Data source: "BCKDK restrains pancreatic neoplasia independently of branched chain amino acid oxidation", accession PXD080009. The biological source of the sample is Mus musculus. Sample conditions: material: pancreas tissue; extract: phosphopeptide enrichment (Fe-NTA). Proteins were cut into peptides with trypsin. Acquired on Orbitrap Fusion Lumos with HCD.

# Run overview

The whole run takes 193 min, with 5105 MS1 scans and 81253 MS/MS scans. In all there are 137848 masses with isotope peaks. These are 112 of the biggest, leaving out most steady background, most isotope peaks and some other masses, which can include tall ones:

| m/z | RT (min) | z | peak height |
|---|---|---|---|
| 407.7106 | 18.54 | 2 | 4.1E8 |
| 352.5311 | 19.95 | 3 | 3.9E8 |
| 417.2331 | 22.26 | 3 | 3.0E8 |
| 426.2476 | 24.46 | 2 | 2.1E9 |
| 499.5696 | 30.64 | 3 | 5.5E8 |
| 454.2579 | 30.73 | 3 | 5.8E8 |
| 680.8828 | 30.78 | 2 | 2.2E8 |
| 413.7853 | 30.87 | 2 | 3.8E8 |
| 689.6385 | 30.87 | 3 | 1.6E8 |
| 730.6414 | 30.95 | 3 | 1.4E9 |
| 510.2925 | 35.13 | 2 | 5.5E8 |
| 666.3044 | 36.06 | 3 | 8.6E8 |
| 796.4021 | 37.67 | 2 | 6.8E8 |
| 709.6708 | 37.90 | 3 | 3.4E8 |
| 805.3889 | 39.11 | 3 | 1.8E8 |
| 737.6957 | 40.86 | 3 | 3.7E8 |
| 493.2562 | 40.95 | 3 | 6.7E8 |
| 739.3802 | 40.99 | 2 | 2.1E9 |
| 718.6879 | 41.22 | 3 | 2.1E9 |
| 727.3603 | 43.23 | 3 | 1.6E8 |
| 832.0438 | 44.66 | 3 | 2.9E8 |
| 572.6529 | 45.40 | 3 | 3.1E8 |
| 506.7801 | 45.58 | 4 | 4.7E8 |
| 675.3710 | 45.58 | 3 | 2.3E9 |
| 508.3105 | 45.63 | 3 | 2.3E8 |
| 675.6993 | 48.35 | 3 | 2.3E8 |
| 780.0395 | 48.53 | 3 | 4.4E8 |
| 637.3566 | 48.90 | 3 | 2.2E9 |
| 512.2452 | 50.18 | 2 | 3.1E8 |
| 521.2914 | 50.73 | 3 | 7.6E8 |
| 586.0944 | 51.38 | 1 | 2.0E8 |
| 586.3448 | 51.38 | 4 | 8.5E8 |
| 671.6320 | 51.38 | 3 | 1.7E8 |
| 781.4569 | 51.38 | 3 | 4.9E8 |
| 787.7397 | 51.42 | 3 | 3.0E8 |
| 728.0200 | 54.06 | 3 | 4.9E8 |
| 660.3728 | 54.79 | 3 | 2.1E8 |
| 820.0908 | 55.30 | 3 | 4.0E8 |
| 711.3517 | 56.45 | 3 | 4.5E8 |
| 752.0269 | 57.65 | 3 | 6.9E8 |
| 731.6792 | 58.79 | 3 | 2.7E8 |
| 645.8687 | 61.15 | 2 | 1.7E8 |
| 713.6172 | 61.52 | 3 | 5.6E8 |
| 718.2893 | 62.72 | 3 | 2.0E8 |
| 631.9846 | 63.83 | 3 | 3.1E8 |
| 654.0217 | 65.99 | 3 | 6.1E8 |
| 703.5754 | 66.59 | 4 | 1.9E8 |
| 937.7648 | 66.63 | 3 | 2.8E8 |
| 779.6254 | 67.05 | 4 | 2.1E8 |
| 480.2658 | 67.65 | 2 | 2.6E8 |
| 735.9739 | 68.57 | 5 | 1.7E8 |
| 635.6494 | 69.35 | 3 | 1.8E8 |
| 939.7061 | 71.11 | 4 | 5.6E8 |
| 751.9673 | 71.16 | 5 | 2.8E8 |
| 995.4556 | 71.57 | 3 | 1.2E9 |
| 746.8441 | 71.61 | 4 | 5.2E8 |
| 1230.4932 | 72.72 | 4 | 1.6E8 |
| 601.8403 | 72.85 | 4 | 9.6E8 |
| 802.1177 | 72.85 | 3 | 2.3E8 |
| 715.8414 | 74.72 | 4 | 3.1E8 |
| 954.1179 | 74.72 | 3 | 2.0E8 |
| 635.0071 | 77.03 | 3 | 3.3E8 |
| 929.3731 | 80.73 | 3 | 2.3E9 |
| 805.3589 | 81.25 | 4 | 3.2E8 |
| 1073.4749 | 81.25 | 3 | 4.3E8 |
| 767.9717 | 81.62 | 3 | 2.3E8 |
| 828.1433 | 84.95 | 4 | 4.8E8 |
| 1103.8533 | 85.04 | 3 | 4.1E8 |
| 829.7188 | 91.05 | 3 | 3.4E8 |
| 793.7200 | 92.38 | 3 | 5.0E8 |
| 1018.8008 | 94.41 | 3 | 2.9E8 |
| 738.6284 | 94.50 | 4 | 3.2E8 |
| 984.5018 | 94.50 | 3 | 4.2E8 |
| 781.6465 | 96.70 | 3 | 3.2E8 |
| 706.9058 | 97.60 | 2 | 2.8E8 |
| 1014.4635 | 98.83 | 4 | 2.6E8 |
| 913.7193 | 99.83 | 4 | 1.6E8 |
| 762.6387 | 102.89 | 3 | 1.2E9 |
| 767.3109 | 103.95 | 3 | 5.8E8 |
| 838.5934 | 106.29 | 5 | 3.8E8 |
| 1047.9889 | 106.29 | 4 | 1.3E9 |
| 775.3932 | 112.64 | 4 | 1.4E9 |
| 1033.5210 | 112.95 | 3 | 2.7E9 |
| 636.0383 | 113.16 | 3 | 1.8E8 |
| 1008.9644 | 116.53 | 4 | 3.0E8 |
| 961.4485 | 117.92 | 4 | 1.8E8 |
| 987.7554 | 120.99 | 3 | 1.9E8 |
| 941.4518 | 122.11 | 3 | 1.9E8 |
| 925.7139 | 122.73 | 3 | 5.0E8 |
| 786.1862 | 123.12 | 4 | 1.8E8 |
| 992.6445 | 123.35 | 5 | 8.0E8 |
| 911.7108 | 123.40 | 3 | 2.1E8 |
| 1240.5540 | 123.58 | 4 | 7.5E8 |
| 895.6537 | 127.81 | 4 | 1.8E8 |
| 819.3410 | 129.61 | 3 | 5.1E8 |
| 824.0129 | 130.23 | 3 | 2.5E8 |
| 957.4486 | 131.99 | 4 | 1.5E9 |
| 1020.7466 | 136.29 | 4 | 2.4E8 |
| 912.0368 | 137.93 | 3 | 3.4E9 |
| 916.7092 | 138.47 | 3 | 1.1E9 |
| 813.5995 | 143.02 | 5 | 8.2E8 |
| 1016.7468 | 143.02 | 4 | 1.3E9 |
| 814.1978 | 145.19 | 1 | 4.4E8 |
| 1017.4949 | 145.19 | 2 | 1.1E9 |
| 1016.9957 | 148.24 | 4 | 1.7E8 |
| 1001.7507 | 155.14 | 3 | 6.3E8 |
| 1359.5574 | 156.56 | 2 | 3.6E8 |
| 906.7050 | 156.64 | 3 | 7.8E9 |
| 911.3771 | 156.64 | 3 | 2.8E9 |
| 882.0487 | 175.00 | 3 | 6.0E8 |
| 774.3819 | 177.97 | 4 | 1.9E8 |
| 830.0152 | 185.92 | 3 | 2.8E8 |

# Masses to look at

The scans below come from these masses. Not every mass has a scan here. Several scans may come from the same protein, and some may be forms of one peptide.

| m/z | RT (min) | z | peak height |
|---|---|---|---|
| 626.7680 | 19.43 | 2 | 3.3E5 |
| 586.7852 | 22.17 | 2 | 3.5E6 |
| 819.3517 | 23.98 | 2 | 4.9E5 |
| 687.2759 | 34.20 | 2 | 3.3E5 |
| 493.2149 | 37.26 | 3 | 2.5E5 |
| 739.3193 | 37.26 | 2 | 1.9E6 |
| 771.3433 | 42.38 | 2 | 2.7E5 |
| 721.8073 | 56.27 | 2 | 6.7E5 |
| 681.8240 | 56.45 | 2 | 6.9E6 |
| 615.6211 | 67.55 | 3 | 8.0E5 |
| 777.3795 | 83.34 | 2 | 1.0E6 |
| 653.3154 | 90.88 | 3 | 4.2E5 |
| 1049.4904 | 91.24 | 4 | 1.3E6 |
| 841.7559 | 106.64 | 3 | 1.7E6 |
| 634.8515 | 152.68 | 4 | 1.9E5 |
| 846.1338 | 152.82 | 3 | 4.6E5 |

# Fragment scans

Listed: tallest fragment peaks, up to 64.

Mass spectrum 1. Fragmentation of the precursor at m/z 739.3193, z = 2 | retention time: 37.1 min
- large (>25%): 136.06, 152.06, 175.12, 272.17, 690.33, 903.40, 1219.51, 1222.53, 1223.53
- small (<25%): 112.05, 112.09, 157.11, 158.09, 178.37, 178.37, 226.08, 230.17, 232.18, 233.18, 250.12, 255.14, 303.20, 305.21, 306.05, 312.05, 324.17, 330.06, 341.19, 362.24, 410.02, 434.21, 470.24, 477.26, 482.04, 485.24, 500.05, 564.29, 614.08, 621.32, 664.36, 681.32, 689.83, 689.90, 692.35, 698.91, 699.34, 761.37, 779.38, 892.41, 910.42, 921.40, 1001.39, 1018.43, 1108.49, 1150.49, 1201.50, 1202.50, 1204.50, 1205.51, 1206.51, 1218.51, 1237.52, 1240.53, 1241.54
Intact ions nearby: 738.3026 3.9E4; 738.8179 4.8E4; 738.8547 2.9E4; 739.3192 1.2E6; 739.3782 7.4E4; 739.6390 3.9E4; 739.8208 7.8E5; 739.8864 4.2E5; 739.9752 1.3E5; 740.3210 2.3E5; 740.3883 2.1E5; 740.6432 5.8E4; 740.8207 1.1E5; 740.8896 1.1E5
Top candidate: [TMTpro]-GDSGASMES[Phospho]PR 0.99
Source protein: Rab effector Noc2 (Rph3al, Q768S4)
What each peak is: 112.09 [immonium R-17] | 157.11 [y(1)-18] | 158.09 [y(1)-17] | 175.12 [y(1)] | 255.14 [y(2)-17] | 272.17 [y(2)] | 305.21 [tag ion] | 341.19 [y(3)-98] | 362.24 [b(1)] | 470.24 [y(4)-98] | 477.26 [b(2)] | 564.29 [b(3)] | 621.32 [b(4)] | 664.36 [a(5)] | 690.33 [precursor-98(2+)] | 692.35 [b(5)] | 761.37 [b(6)-18] | 779.38 [b(6)] | 892.41 [b(7)-18] | 903.40 [y(9)-98] | 910.42 [b(7)] | 1018.43 [y(10)-98] | 1108.49 [b(9)-98]

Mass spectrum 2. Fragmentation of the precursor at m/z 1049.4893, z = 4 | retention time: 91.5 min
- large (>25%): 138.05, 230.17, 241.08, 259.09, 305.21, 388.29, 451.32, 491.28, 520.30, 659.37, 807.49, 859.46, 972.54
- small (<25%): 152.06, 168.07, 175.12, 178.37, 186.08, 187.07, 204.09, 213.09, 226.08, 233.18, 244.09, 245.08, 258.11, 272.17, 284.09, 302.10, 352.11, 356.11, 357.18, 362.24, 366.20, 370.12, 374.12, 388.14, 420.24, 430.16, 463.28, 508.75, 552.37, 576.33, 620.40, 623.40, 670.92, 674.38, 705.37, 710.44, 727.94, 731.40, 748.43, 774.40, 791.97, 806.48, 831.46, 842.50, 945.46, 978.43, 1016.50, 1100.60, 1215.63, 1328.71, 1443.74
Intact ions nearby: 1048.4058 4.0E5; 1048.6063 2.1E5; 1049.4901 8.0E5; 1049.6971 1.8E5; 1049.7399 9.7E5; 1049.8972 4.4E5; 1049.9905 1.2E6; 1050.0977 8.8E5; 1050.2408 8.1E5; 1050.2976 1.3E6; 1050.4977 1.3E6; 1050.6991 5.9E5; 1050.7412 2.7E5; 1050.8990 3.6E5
Top candidate: [TMTpro]-GTGPGGQLQDLDC[Carbamidomethyl]SS[Phospho]S[Phospho]DDEGATQNTK[TMTpro]PSATK[TMTpro] 0.35; alternatively [TMTpro]-GTGPGGQLQDLDC[Carbamidomethyl]S[Phospho]S[Phospho]SDDEGATQNTK[TMTpro]PSATK[TMTpro] 0.30; alternatively [TMTpro]-GTGPGGQLQDLDC[Carbamidomethyl]S[Phospho]SS[Phospho]DDEGATQNTK[TMTpro]PSATK[TMTpro] 0.30
Positional isomers that this scan does not fully resolve.
Source protein: Signal recognition particle receptor subunit alpha (Srpra, Q9DBG7)
What each peak is under the best match: 187.07 [int. EG] | 244.09 [int. QD] | 245.08 [int. DE] | 258.11 [int. EGA] | 284.09 [int. DEG-18] | 302.10 [int. DEG] | 305.21 [tag ion] | 357.18 [int. LQD] | 362.24 [b(1)] | 451.32 [y(1)] | 463.28 [b(2)] | 520.30 [b(3)] | 552.37 [y(2)] | 620.40 [y(6)(2+)] | 623.40 [y(3)] | 670.92 [y(7)(2+)] | 674.38 [b(5)] | 710.44 [y(4)] | 727.94 [y(8)(2+)] | 731.40 [b(6)] | 791.97 [y(9)(2+)] | 807.49 [y(5)] | 831.46 [a(7)] | 842.50 [y(10)(2+)] | 859.46 [b(7)] | 972.54 [b(8)] | 1100.60 [b(9)] | 1215.63 [b(10)] | 1328.71 [b(11)] | 1443.74 [b(12)]

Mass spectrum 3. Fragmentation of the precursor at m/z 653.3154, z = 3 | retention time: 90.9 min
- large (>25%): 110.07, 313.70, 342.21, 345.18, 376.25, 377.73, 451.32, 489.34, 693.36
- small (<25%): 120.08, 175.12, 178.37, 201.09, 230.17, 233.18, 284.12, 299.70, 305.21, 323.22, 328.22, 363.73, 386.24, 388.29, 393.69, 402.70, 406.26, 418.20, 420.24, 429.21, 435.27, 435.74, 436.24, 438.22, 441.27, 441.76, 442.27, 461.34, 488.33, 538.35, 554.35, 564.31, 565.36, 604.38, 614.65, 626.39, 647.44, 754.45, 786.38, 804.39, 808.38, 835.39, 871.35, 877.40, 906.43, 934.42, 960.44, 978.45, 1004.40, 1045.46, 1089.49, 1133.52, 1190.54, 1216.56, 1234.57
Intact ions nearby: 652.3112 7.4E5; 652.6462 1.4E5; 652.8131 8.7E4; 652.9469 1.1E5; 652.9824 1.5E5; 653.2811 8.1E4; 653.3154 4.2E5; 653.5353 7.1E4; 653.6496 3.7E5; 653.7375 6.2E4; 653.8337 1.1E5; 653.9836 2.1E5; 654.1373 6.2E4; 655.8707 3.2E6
Top candidate: [TMTpro]-ALHGAQTS[Phospho]DEERFL 0.95; alternatively [TMTpro]-ALHGAQT[Phospho]SDEERFL 0.05
Positional isomers that this scan does not fully resolve.
Source protein: SRA stem-loop-interacting RNA-binding protein, mitochondrial (Slirp, Q9D8T7)
What each peak is under the best match: 110.07 [immonium H] | 120.08 [immonium F] | 305.21 [tag ion] | 313.70 [b(3)(2+)] | 342.21 [b(4)(2+)] | 376.25 [b(1)] | 377.73 [b(5)(2+)] | 435.27 [y(3)] | 441.76 [b(6)(2+)] | 461.34 [a(2)] | 489.34 [b(2)] | 564.31 [y(4)] | 626.39 [b(3)] | 693.36 [y(5)] | 754.45 [b(5)] | 808.38 [y(6)] | 877.40 [y(7)-98] | 978.45 [y(8)-98] | 1234.57 [y(11)-98]

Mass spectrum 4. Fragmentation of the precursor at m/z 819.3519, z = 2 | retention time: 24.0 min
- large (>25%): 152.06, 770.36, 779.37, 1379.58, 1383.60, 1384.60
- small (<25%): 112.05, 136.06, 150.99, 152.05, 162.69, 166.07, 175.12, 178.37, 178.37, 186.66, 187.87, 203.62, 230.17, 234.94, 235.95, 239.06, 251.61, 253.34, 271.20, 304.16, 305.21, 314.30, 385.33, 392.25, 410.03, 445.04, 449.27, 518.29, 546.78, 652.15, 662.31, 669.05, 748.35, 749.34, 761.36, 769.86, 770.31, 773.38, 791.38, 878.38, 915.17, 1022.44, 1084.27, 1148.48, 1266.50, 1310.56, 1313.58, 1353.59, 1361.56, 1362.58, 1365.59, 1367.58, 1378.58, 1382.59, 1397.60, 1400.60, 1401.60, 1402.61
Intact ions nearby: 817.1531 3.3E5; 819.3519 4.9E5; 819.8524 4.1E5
Top candidate: [TMTpro]-SGS[Phospho]GSESTGAEER 0.98
Source protein: E3 ubiquitin-protein ligase TRIP12 (Trip12, G5E870)
What each peak is: 175.12 [y(1)] | 304.16 [y(2)] | 305.21 [tag ion] | 392.25 [b(1)] | 449.27 [b(2)] | 518.29 [b(3)-98] | 662.31 [y(6)] | 749.34 [y(7)] | 770.36 [precursor-98(2+)] | 791.38 [b(6)-98] | 878.38 [y(8)] | 1022.44 [y(10)] | 1148.48 [y(12)-98]

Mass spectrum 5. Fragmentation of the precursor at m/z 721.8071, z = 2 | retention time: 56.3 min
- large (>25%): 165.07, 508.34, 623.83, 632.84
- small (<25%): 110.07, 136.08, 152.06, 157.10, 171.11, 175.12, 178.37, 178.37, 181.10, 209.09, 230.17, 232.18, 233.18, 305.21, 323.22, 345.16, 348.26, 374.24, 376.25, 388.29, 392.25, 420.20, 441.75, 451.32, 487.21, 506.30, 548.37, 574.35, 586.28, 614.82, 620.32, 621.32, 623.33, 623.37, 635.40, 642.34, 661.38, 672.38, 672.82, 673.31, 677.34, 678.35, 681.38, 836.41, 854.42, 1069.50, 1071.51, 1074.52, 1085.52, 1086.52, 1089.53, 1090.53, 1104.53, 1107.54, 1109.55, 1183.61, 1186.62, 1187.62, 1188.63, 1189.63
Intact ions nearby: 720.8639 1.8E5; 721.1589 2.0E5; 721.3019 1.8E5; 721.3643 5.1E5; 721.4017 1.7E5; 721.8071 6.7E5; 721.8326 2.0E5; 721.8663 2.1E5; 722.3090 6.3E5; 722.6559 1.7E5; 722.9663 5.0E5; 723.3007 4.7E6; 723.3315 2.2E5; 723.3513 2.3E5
Top candidate: [TMTpro]-SIS[Phospho]SPS[Phospho]MNR 0.80
Source protein: Kinesin family member 13B (Kif13b, A0A286YCV9), if the peptide is right
What each peak is: 175.12 [y(1)] | 305.21 [tag ion] | 392.25 [b(1)] | 420.20 [y(3)] | 574.35 [b(3)-98] | 586.28 [y(5)-98] | 661.38 [b(4)-98] | 672.82 [precursor-98(2+)] | 673.31 [y(6)-98]

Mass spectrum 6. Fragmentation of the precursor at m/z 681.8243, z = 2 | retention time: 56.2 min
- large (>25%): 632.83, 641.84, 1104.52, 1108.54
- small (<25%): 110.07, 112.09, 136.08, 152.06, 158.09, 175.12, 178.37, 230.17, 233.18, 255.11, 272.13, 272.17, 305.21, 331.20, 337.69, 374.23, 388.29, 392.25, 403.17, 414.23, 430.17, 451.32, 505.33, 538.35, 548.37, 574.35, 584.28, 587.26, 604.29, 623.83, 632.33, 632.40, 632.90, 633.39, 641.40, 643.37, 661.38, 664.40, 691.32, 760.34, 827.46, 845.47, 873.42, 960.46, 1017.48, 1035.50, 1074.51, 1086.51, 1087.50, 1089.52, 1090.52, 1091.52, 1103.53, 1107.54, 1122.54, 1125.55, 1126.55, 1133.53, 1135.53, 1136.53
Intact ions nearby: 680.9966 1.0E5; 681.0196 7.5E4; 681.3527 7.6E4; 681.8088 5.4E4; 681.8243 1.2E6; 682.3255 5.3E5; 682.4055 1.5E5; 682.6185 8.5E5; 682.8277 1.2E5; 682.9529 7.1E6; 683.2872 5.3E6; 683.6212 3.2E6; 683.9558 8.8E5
Top candidate: [TMTpro]-SIS[Phospho]SPSMNR 0.98
Source protein: Kinesin family member 13B (Kif13b, A0A286YCV9)
What each peak is: 112.09 [immonium R-17] | 158.09 [y(1)-17] | 175.12 [y(1)] | 272.13 [y(2)-17] | 305.21 [tag ion] | 392.25 [b(1)] | 403.17 [y(3)-17] | 430.17 [int. PSMN] | 505.33 [b(2)] | 574.35 [b(3)-98] | 587.26 [y(5)-17] | 604.29 [y(5)] | 632.83 [precursor-98(2+)] | 661.38 [b(4)-98] | 691.32 [y(6)] | 760.34 [y(7)-98] | 845.47 [b(6)-98] | 873.42 [y(8)-98]

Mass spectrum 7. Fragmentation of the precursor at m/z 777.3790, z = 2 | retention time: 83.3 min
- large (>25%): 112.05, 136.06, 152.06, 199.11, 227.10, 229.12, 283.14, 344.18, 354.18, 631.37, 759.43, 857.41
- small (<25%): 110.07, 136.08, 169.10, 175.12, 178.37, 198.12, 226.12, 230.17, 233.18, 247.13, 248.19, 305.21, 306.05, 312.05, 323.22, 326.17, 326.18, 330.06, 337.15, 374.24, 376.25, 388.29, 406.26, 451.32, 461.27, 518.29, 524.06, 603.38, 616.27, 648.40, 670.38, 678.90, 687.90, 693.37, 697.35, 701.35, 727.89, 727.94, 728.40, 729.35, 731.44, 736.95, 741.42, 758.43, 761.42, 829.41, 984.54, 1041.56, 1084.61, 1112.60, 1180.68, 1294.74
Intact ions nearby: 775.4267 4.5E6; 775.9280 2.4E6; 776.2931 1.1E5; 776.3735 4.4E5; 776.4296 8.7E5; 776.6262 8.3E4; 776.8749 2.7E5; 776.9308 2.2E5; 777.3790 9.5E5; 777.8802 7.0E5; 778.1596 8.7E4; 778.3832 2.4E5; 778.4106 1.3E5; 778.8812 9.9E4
Top candidate: [TMTpro]-S[Phospho]SGLQPQGAPEV 0.55; alternatively [TMTpro]-SS[Phospho]GLQPQGAPEV 0.40
Positional isomers that this scan does not fully resolve.
Source protein: Kinesin family member 13B (Kif13b, A0A286YCV9)
What each peak is under the best match: 226.12 [int. GAP] | 229.12 [y(2)-18] | 247.13 [y(2)] | 283.14 [int. PQG] | 305.21 [tag ion] | 326.17 [y(3)-18] | 344.18 [y(3)] | 354.18 [int. QPQ] | 461.27 [b(2)-98] | 518.29 [b(3)-98] | 616.27 [b(3)] | 631.37 [b(4)-98] | 697.35 [y(7)] | 701.35 [a(4)] | 729.35 [b(4)] | 759.43 [b(5)-98] | 829.41 [a(5)] | 857.41 [b(5)] | 984.54 [b(7)-98] | 1041.56 [b(8)-98] | 1112.60 [b(9)-98]

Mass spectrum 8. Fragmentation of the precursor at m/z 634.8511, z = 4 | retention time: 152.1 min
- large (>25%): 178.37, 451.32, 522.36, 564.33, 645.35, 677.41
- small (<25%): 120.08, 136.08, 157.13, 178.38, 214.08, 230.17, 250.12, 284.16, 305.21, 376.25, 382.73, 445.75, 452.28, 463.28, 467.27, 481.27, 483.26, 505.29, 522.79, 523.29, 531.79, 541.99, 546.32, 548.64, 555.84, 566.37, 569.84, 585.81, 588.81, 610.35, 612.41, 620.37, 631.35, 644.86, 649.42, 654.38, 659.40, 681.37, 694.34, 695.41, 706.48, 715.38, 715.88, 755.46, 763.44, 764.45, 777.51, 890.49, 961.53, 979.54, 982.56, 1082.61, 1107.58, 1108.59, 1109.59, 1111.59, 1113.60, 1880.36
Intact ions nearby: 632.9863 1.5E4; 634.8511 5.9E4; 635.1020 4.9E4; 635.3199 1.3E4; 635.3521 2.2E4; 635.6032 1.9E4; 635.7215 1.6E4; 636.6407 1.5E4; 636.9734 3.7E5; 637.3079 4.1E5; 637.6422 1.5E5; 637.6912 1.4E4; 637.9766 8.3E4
Top candidate: [TMTpro]-SATISGS[Phospho]ATNLASLTAALAK[TMTpro] 0.98
Source protein: Kinesin family member 13B (Kif13b, A0A286YCV9)
What each peak is: 305.21 [tag ion] | 451.32 [y(1)] | 463.28 [b(2)] | 522.36 [y(2)] | 546.32 [b(3)-18] | 564.33 [b(3)] | 610.35 [precursor-98(4+)] | 649.42 [a(4)] | 659.40 [b(4)-18] | 677.41 [b(4)] | 706.48 [y(4)] | 764.45 [b(5)] | 777.51 [y(5)] | 890.49 [b(7)-98] | 961.53 [b(8)-98]

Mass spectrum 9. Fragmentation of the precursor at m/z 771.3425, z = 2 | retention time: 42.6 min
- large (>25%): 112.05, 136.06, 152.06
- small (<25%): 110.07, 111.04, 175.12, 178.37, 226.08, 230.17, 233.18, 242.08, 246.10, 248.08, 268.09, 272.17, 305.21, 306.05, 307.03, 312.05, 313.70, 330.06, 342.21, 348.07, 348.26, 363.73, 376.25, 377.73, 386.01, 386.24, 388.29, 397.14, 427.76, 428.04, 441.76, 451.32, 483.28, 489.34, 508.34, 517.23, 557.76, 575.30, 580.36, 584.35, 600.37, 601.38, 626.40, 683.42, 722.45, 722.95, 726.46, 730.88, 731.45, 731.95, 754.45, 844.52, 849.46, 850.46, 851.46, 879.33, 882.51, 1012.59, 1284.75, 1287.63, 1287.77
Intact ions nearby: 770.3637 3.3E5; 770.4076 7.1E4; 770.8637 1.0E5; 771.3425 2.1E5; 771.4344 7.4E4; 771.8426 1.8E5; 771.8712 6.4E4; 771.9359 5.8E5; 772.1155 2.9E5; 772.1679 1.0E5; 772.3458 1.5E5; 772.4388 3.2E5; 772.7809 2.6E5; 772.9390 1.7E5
Relative to scan 3, this peptide measures about 416.25 Da lighter. Shared peaks include that scan's b(1), b(2), b(3), b(5), b(5)(2+) and b(6)(2+).
Top candidate: [TMTpro]-ALHGAQT[Phospho]SDEE 0.65; alternatively [TMTpro]-ALHGAQTS[Phospho]DEE 0.35
Positional isomers that this scan does not fully resolve.
Source protein: SRA stem-loop-interacting RNA-binding protein, mitochondrial (Slirp, Q9D8T7)
What each peak is under the best match: 110.07 [immonium H] | 305.21 [tag ion] | 348.26 [a(1)] | 376.25 [b(1)] | 377.73 [b(5)(2+)] | 441.76 [b(6)(2+)] | 483.28 [b(7)-98(2+)] | 489.34 [b(2)] | 626.40 [b(3)] | 683.42 [b(4)] | 726.46 [a(5)] | 754.45 [b(5)] | 882.51 [b(6)]

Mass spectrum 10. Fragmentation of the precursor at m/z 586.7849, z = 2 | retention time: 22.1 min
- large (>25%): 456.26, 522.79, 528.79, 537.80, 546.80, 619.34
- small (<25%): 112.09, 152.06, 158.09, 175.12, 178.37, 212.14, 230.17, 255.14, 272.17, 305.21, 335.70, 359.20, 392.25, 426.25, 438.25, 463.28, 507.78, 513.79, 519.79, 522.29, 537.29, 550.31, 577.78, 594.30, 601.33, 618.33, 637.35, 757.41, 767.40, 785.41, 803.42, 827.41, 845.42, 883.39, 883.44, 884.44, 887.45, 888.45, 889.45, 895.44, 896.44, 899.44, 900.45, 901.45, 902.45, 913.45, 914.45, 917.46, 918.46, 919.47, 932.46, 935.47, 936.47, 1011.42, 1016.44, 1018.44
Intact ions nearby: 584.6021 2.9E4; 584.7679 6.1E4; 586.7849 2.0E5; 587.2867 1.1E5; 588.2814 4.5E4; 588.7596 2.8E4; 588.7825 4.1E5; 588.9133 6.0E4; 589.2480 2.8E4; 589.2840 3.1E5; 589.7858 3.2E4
Top candidate: [TMTpro]-SASS[Phospho]PSPR 0.98
Source protein: E3 ubiquitin-protein ligase TRIP12 (Trip12, G5E870)
What each peak is: 112.09 [immonium R-17] | 158.09 [y(1)-17] | 175.12 [y(1)] | 255.14 [y(2)-17] | 272.17 [y(2)] | 305.21 [tag ion] | 359.20 [y(3)] | 392.25 [b(1)] | 438.25 [y(4)-18] | 456.26 [y(4)] | 463.28 [b(2)] | 537.80 [precursor-98(2+)] | 550.31 [b(3)] | 577.78 [precursor-18(2+)] | 619.34 [b(4)-98] | 803.42 [b(6)-98] | 883.39 [b(6)-18]

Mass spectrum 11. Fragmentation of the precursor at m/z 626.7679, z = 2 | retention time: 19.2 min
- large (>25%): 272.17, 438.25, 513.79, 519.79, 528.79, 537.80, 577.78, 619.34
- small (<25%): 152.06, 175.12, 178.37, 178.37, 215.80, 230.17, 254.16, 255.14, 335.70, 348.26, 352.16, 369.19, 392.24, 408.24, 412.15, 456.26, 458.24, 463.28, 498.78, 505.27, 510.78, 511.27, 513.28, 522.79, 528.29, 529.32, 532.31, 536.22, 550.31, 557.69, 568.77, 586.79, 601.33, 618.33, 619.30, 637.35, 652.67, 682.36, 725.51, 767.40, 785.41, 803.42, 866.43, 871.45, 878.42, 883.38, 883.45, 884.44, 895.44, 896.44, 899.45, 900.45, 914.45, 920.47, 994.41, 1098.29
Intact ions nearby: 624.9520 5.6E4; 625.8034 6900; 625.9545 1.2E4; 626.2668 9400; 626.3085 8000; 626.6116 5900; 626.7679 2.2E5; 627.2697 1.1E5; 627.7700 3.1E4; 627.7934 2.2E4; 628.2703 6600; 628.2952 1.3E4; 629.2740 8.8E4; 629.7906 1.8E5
Against scan 10, the neutral mass is about 79.97 Da heavier. Recurring here: that scan's b(1), b(2), b(3), y(1) and y(2). Moved by the same mass: that scan's y(4) to 536.22.
Top candidate: [TMTpro]-SASS[Phospho]PS[Phospho]PR 0.99
Source protein: E3 ubiquitin-protein ligase TRIP12 (Trip12, G5E870)
What each peak is: 175.12 [y(1)] | 254.16 [y(2)-18] | 255.14 [y(2)-17] | 272.17 [y(2)] | 392.24 [b(1)] | 438.25 [y(4)-98] | 463.28 [b(2)] | 532.31 [b(3)-18] | 536.22 [y(4)] | 550.31 [b(3)] | 577.78 [precursor-98(2+)] | 619.34 [b(4)-98] | 883.38 [b(6)-98]

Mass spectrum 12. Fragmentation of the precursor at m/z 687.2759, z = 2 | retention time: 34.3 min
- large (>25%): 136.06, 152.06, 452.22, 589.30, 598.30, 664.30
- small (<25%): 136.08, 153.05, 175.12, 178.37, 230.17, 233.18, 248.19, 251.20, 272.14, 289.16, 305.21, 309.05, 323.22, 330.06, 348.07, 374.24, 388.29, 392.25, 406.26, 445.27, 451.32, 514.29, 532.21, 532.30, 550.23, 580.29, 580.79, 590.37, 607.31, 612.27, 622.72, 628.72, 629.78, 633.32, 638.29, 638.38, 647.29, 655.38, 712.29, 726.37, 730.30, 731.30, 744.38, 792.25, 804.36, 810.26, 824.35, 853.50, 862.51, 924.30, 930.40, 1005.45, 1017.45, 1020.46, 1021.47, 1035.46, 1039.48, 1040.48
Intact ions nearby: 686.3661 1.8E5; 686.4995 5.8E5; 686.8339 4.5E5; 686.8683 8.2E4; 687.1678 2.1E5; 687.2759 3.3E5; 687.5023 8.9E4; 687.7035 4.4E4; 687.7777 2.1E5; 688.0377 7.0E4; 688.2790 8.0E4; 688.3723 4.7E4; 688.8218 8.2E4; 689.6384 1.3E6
Top candidate: [TMTpro]-S[Phospho]AS[Phospho]PDYNR 0.99
Source protein: E3 ubiquitin-protein ligase TRIP12 (Trip12, G5E870)
What each peak is: 136.08 [immonium Y] | 175.12 [y(1)] | 272.14 [y(2)-17] | 289.16 [y(2)] | 305.21 [tag ion] | 445.27 [b(2)-98] | 452.22 [y(3)] | 550.23 [y(4)-17] | 612.27 [b(3)-98] | 638.29 [precursor-98(2+)] | 647.29 [y(5)-17] | 664.30 [y(5)] | 804.36 [y(7)-98] | 824.35 [b(5)-98]

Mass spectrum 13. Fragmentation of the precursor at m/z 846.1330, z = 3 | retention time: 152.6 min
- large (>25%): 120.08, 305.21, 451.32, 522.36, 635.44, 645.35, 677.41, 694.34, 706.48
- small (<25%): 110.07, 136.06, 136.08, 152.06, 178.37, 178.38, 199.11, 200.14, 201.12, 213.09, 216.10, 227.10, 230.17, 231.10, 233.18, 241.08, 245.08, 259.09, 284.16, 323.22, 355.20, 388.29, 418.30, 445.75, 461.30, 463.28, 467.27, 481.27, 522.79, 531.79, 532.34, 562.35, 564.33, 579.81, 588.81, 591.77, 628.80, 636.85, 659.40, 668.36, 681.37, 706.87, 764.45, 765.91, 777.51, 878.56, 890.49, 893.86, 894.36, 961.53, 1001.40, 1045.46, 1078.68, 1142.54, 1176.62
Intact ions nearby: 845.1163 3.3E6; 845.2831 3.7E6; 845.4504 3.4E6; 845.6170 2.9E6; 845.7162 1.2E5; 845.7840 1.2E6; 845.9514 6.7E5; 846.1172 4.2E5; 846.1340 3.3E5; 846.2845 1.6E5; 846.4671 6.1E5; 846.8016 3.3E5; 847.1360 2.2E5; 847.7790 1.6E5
The same neutral mass as scan 8, in a different charge state. Shared peaks include scan 8's b(2), b(3), b(4), b(5), y(1), y(2), y(4) and y(5).
Top candidate: [TMTpro]-SATISGS[Phospho]ATNLASLTAALAK[TMTpro] 0.95
Source protein: Kinesin family member 13B (Kif13b, A0A286YCV9)
What each peak is: 201.12 [int. IS] | 216.10 [int. TN] | 305.21 [tag ion] | 451.32 [y(1)] | 463.28 [b(2)] | 522.36 [y(2)] | 564.33 [b(3)] | 635.44 [y(3)] | 659.40 [b(4)-18] | 677.41 [b(4)] | 706.48 [y(4)] | 764.45 [b(5)] | 777.51 [y(5)] | 878.56 [y(6)] | 890.49 [b(7)-98] | 961.53 [b(8)-98] | 1078.68 [y(8)] | 1142.54 [b(9)-18] | 1176.62 [b(10)-98]

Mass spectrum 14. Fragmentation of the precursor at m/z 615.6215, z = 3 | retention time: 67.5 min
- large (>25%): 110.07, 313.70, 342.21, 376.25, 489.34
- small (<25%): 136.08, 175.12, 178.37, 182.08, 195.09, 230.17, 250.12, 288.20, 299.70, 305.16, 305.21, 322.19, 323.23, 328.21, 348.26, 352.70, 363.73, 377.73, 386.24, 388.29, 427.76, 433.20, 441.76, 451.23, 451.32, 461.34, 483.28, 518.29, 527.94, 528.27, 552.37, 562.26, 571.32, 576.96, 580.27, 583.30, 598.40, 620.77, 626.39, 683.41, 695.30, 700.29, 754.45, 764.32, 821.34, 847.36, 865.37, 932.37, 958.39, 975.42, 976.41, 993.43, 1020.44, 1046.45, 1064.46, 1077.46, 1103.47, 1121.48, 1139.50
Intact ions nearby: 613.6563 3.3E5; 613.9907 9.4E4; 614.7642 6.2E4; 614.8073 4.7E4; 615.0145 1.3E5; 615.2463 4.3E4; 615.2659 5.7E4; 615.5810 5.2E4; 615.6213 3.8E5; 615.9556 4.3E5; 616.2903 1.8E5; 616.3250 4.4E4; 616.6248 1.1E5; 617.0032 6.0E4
Relative to scan 3, this peptide measures about 113.08 Da lighter. Shared peaks include scan 3's b(1), b(2), b(3), b(3)(2+), b(4)(2+), b(5), b(5)(2+) and b(6)(2+). Moved by the same mass: scan 3's y(3) to 322.19 (y(2) here), y(4) to 451.23 (y(3) here), y(5) to 580.27 (y(4) here), y(6) to 695.30 (y(5) here).
Top candidate: [TMTpro]-ALHGAQTS[Phospho]DEERF 0.75; alternatively [TMTpro]-ALHGAQT[Phospho]SDEERF 0.25
Positional isomers that this scan does not fully resolve.
Source protein: SRA stem-loop-interacting RNA-binding protein, mitochondrial (Slirp, Q9D8T7)
What each peak is under the best match: 110.07 [immonium H] | 195.09 [int. HG] | 305.16 [y(2)-17] | 305.21 [tag ion] | 313.70 [b(3)(2+)] | 322.19 [y(2)] | 342.21 [b(4)(2+)] | 348.26 [a(1)] | 376.25 [b(1)] | 377.73 [b(5)(2+)] | 441.76 [b(6)(2+)] | 451.23 [y(3)] | 461.34 [a(2)] | 483.28 [b(7)-18(2+)] | 489.34 [b(2)] | 562.26 [y(4)-18] | 580.27 [y(4)] | 598.40 [a(3)] | 626.39 [b(3)] | 683.41 [b(4)] | 695.30 [y(5)] | 754.45 [b(5)] | 764.32 [y(6)-98] | 865.37 [y(7)-98] | 993.43 [y(8)-98] | 1064.46 [y(9)-98] | 1121.48 [y(10)-98]

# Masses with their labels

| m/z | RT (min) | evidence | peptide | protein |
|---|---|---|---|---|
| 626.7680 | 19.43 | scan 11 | [TMTpro]-SASS[Phospho]PS[Phospho]PR | Trip12 |
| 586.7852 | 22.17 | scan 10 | [TMTpro]-SASS[Phospho]PSPR | Trip12 |
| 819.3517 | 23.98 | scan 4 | [TMTpro]-SGS[Phospho]GSESTGAEER | Trip12 |
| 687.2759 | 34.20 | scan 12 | [TMTpro]-S[Phospho]AS[Phospho]PDYNR | Trip12 |
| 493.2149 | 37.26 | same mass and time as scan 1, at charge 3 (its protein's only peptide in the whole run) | [TMTpro]-GDSGASMES[Phospho]PR | Rph3al (rests on one peptide) |
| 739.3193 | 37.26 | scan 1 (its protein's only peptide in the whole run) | [TMTpro]-GDSGASMES[Phospho]PR | Rph3al (rests on one peptide) |
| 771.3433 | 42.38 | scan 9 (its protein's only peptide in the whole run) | [TMTpro]-ALHGAQT[Phospho]SDEE (site uncertain) | Slirp (rests on one peptide) |
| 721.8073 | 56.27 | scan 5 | [TMTpro]-SIS[Phospho]SPS[Phospho]MNR (uncertain) | Kif13b, if the peptide is right |
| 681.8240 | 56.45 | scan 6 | [TMTpro]-SIS[Phospho]SPSMNR | Kif13b |
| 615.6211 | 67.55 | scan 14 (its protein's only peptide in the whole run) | [TMTpro]-ALHGAQTS[Phospho]DEERF (site uncertain) | Slirp (rests on one peptide) |
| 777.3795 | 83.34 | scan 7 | [TMTpro]-S[Phospho]SGLQPQGAPEV (site uncertain) | Kif13b |
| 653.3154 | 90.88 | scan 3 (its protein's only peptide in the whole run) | [TMTpro]-ALHGAQTS[Phospho]DEERFL (site uncertain) | Slirp (rests on one peptide) |
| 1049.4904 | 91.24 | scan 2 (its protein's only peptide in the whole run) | [TMTpro]-GTGPGGQLQDLDC[Carbamidomethyl]SS[Phospho]S[Phospho]DDEGATQNTK[TMTpro]PSATK[TMTpro] (site uncertain) | Srpra (rests on one peptide) |
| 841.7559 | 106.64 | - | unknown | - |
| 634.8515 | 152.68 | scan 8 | [TMTpro]-SATISGS[Phospho]ATNLASLTAALAK[TMTpro] | Kif13b |
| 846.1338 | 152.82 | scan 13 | [TMTpro]-SATISGS[Phospho]ATNLASLTAALAK[TMTpro] | Kif13b |

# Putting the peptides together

- Scans 3, 9 and 14: 3 peptides of SRA stem-loop-interacting RNA-binding protein, mitochondrial (Slirp, Q9D8T7). These scans cover residues 98-111 of its 112 residues.
- Scans 4, 10, 11 and 12: 3 peptides of E3 ubiquitin-protein ligase TRIP12 (Trip12, G5E870). These scans cover residues 75-82, 159-171 and 236-243 of its 2025 residues.
- Scans 6, 7, 8 and 13: 3 peptides of Kinesin family member 13B (Kif13b, A0A286YCV9). These scans cover residues 1378-1386, 1798-1809 and 1812-1831 of its 1847 residues. Scan 5 may belong here too.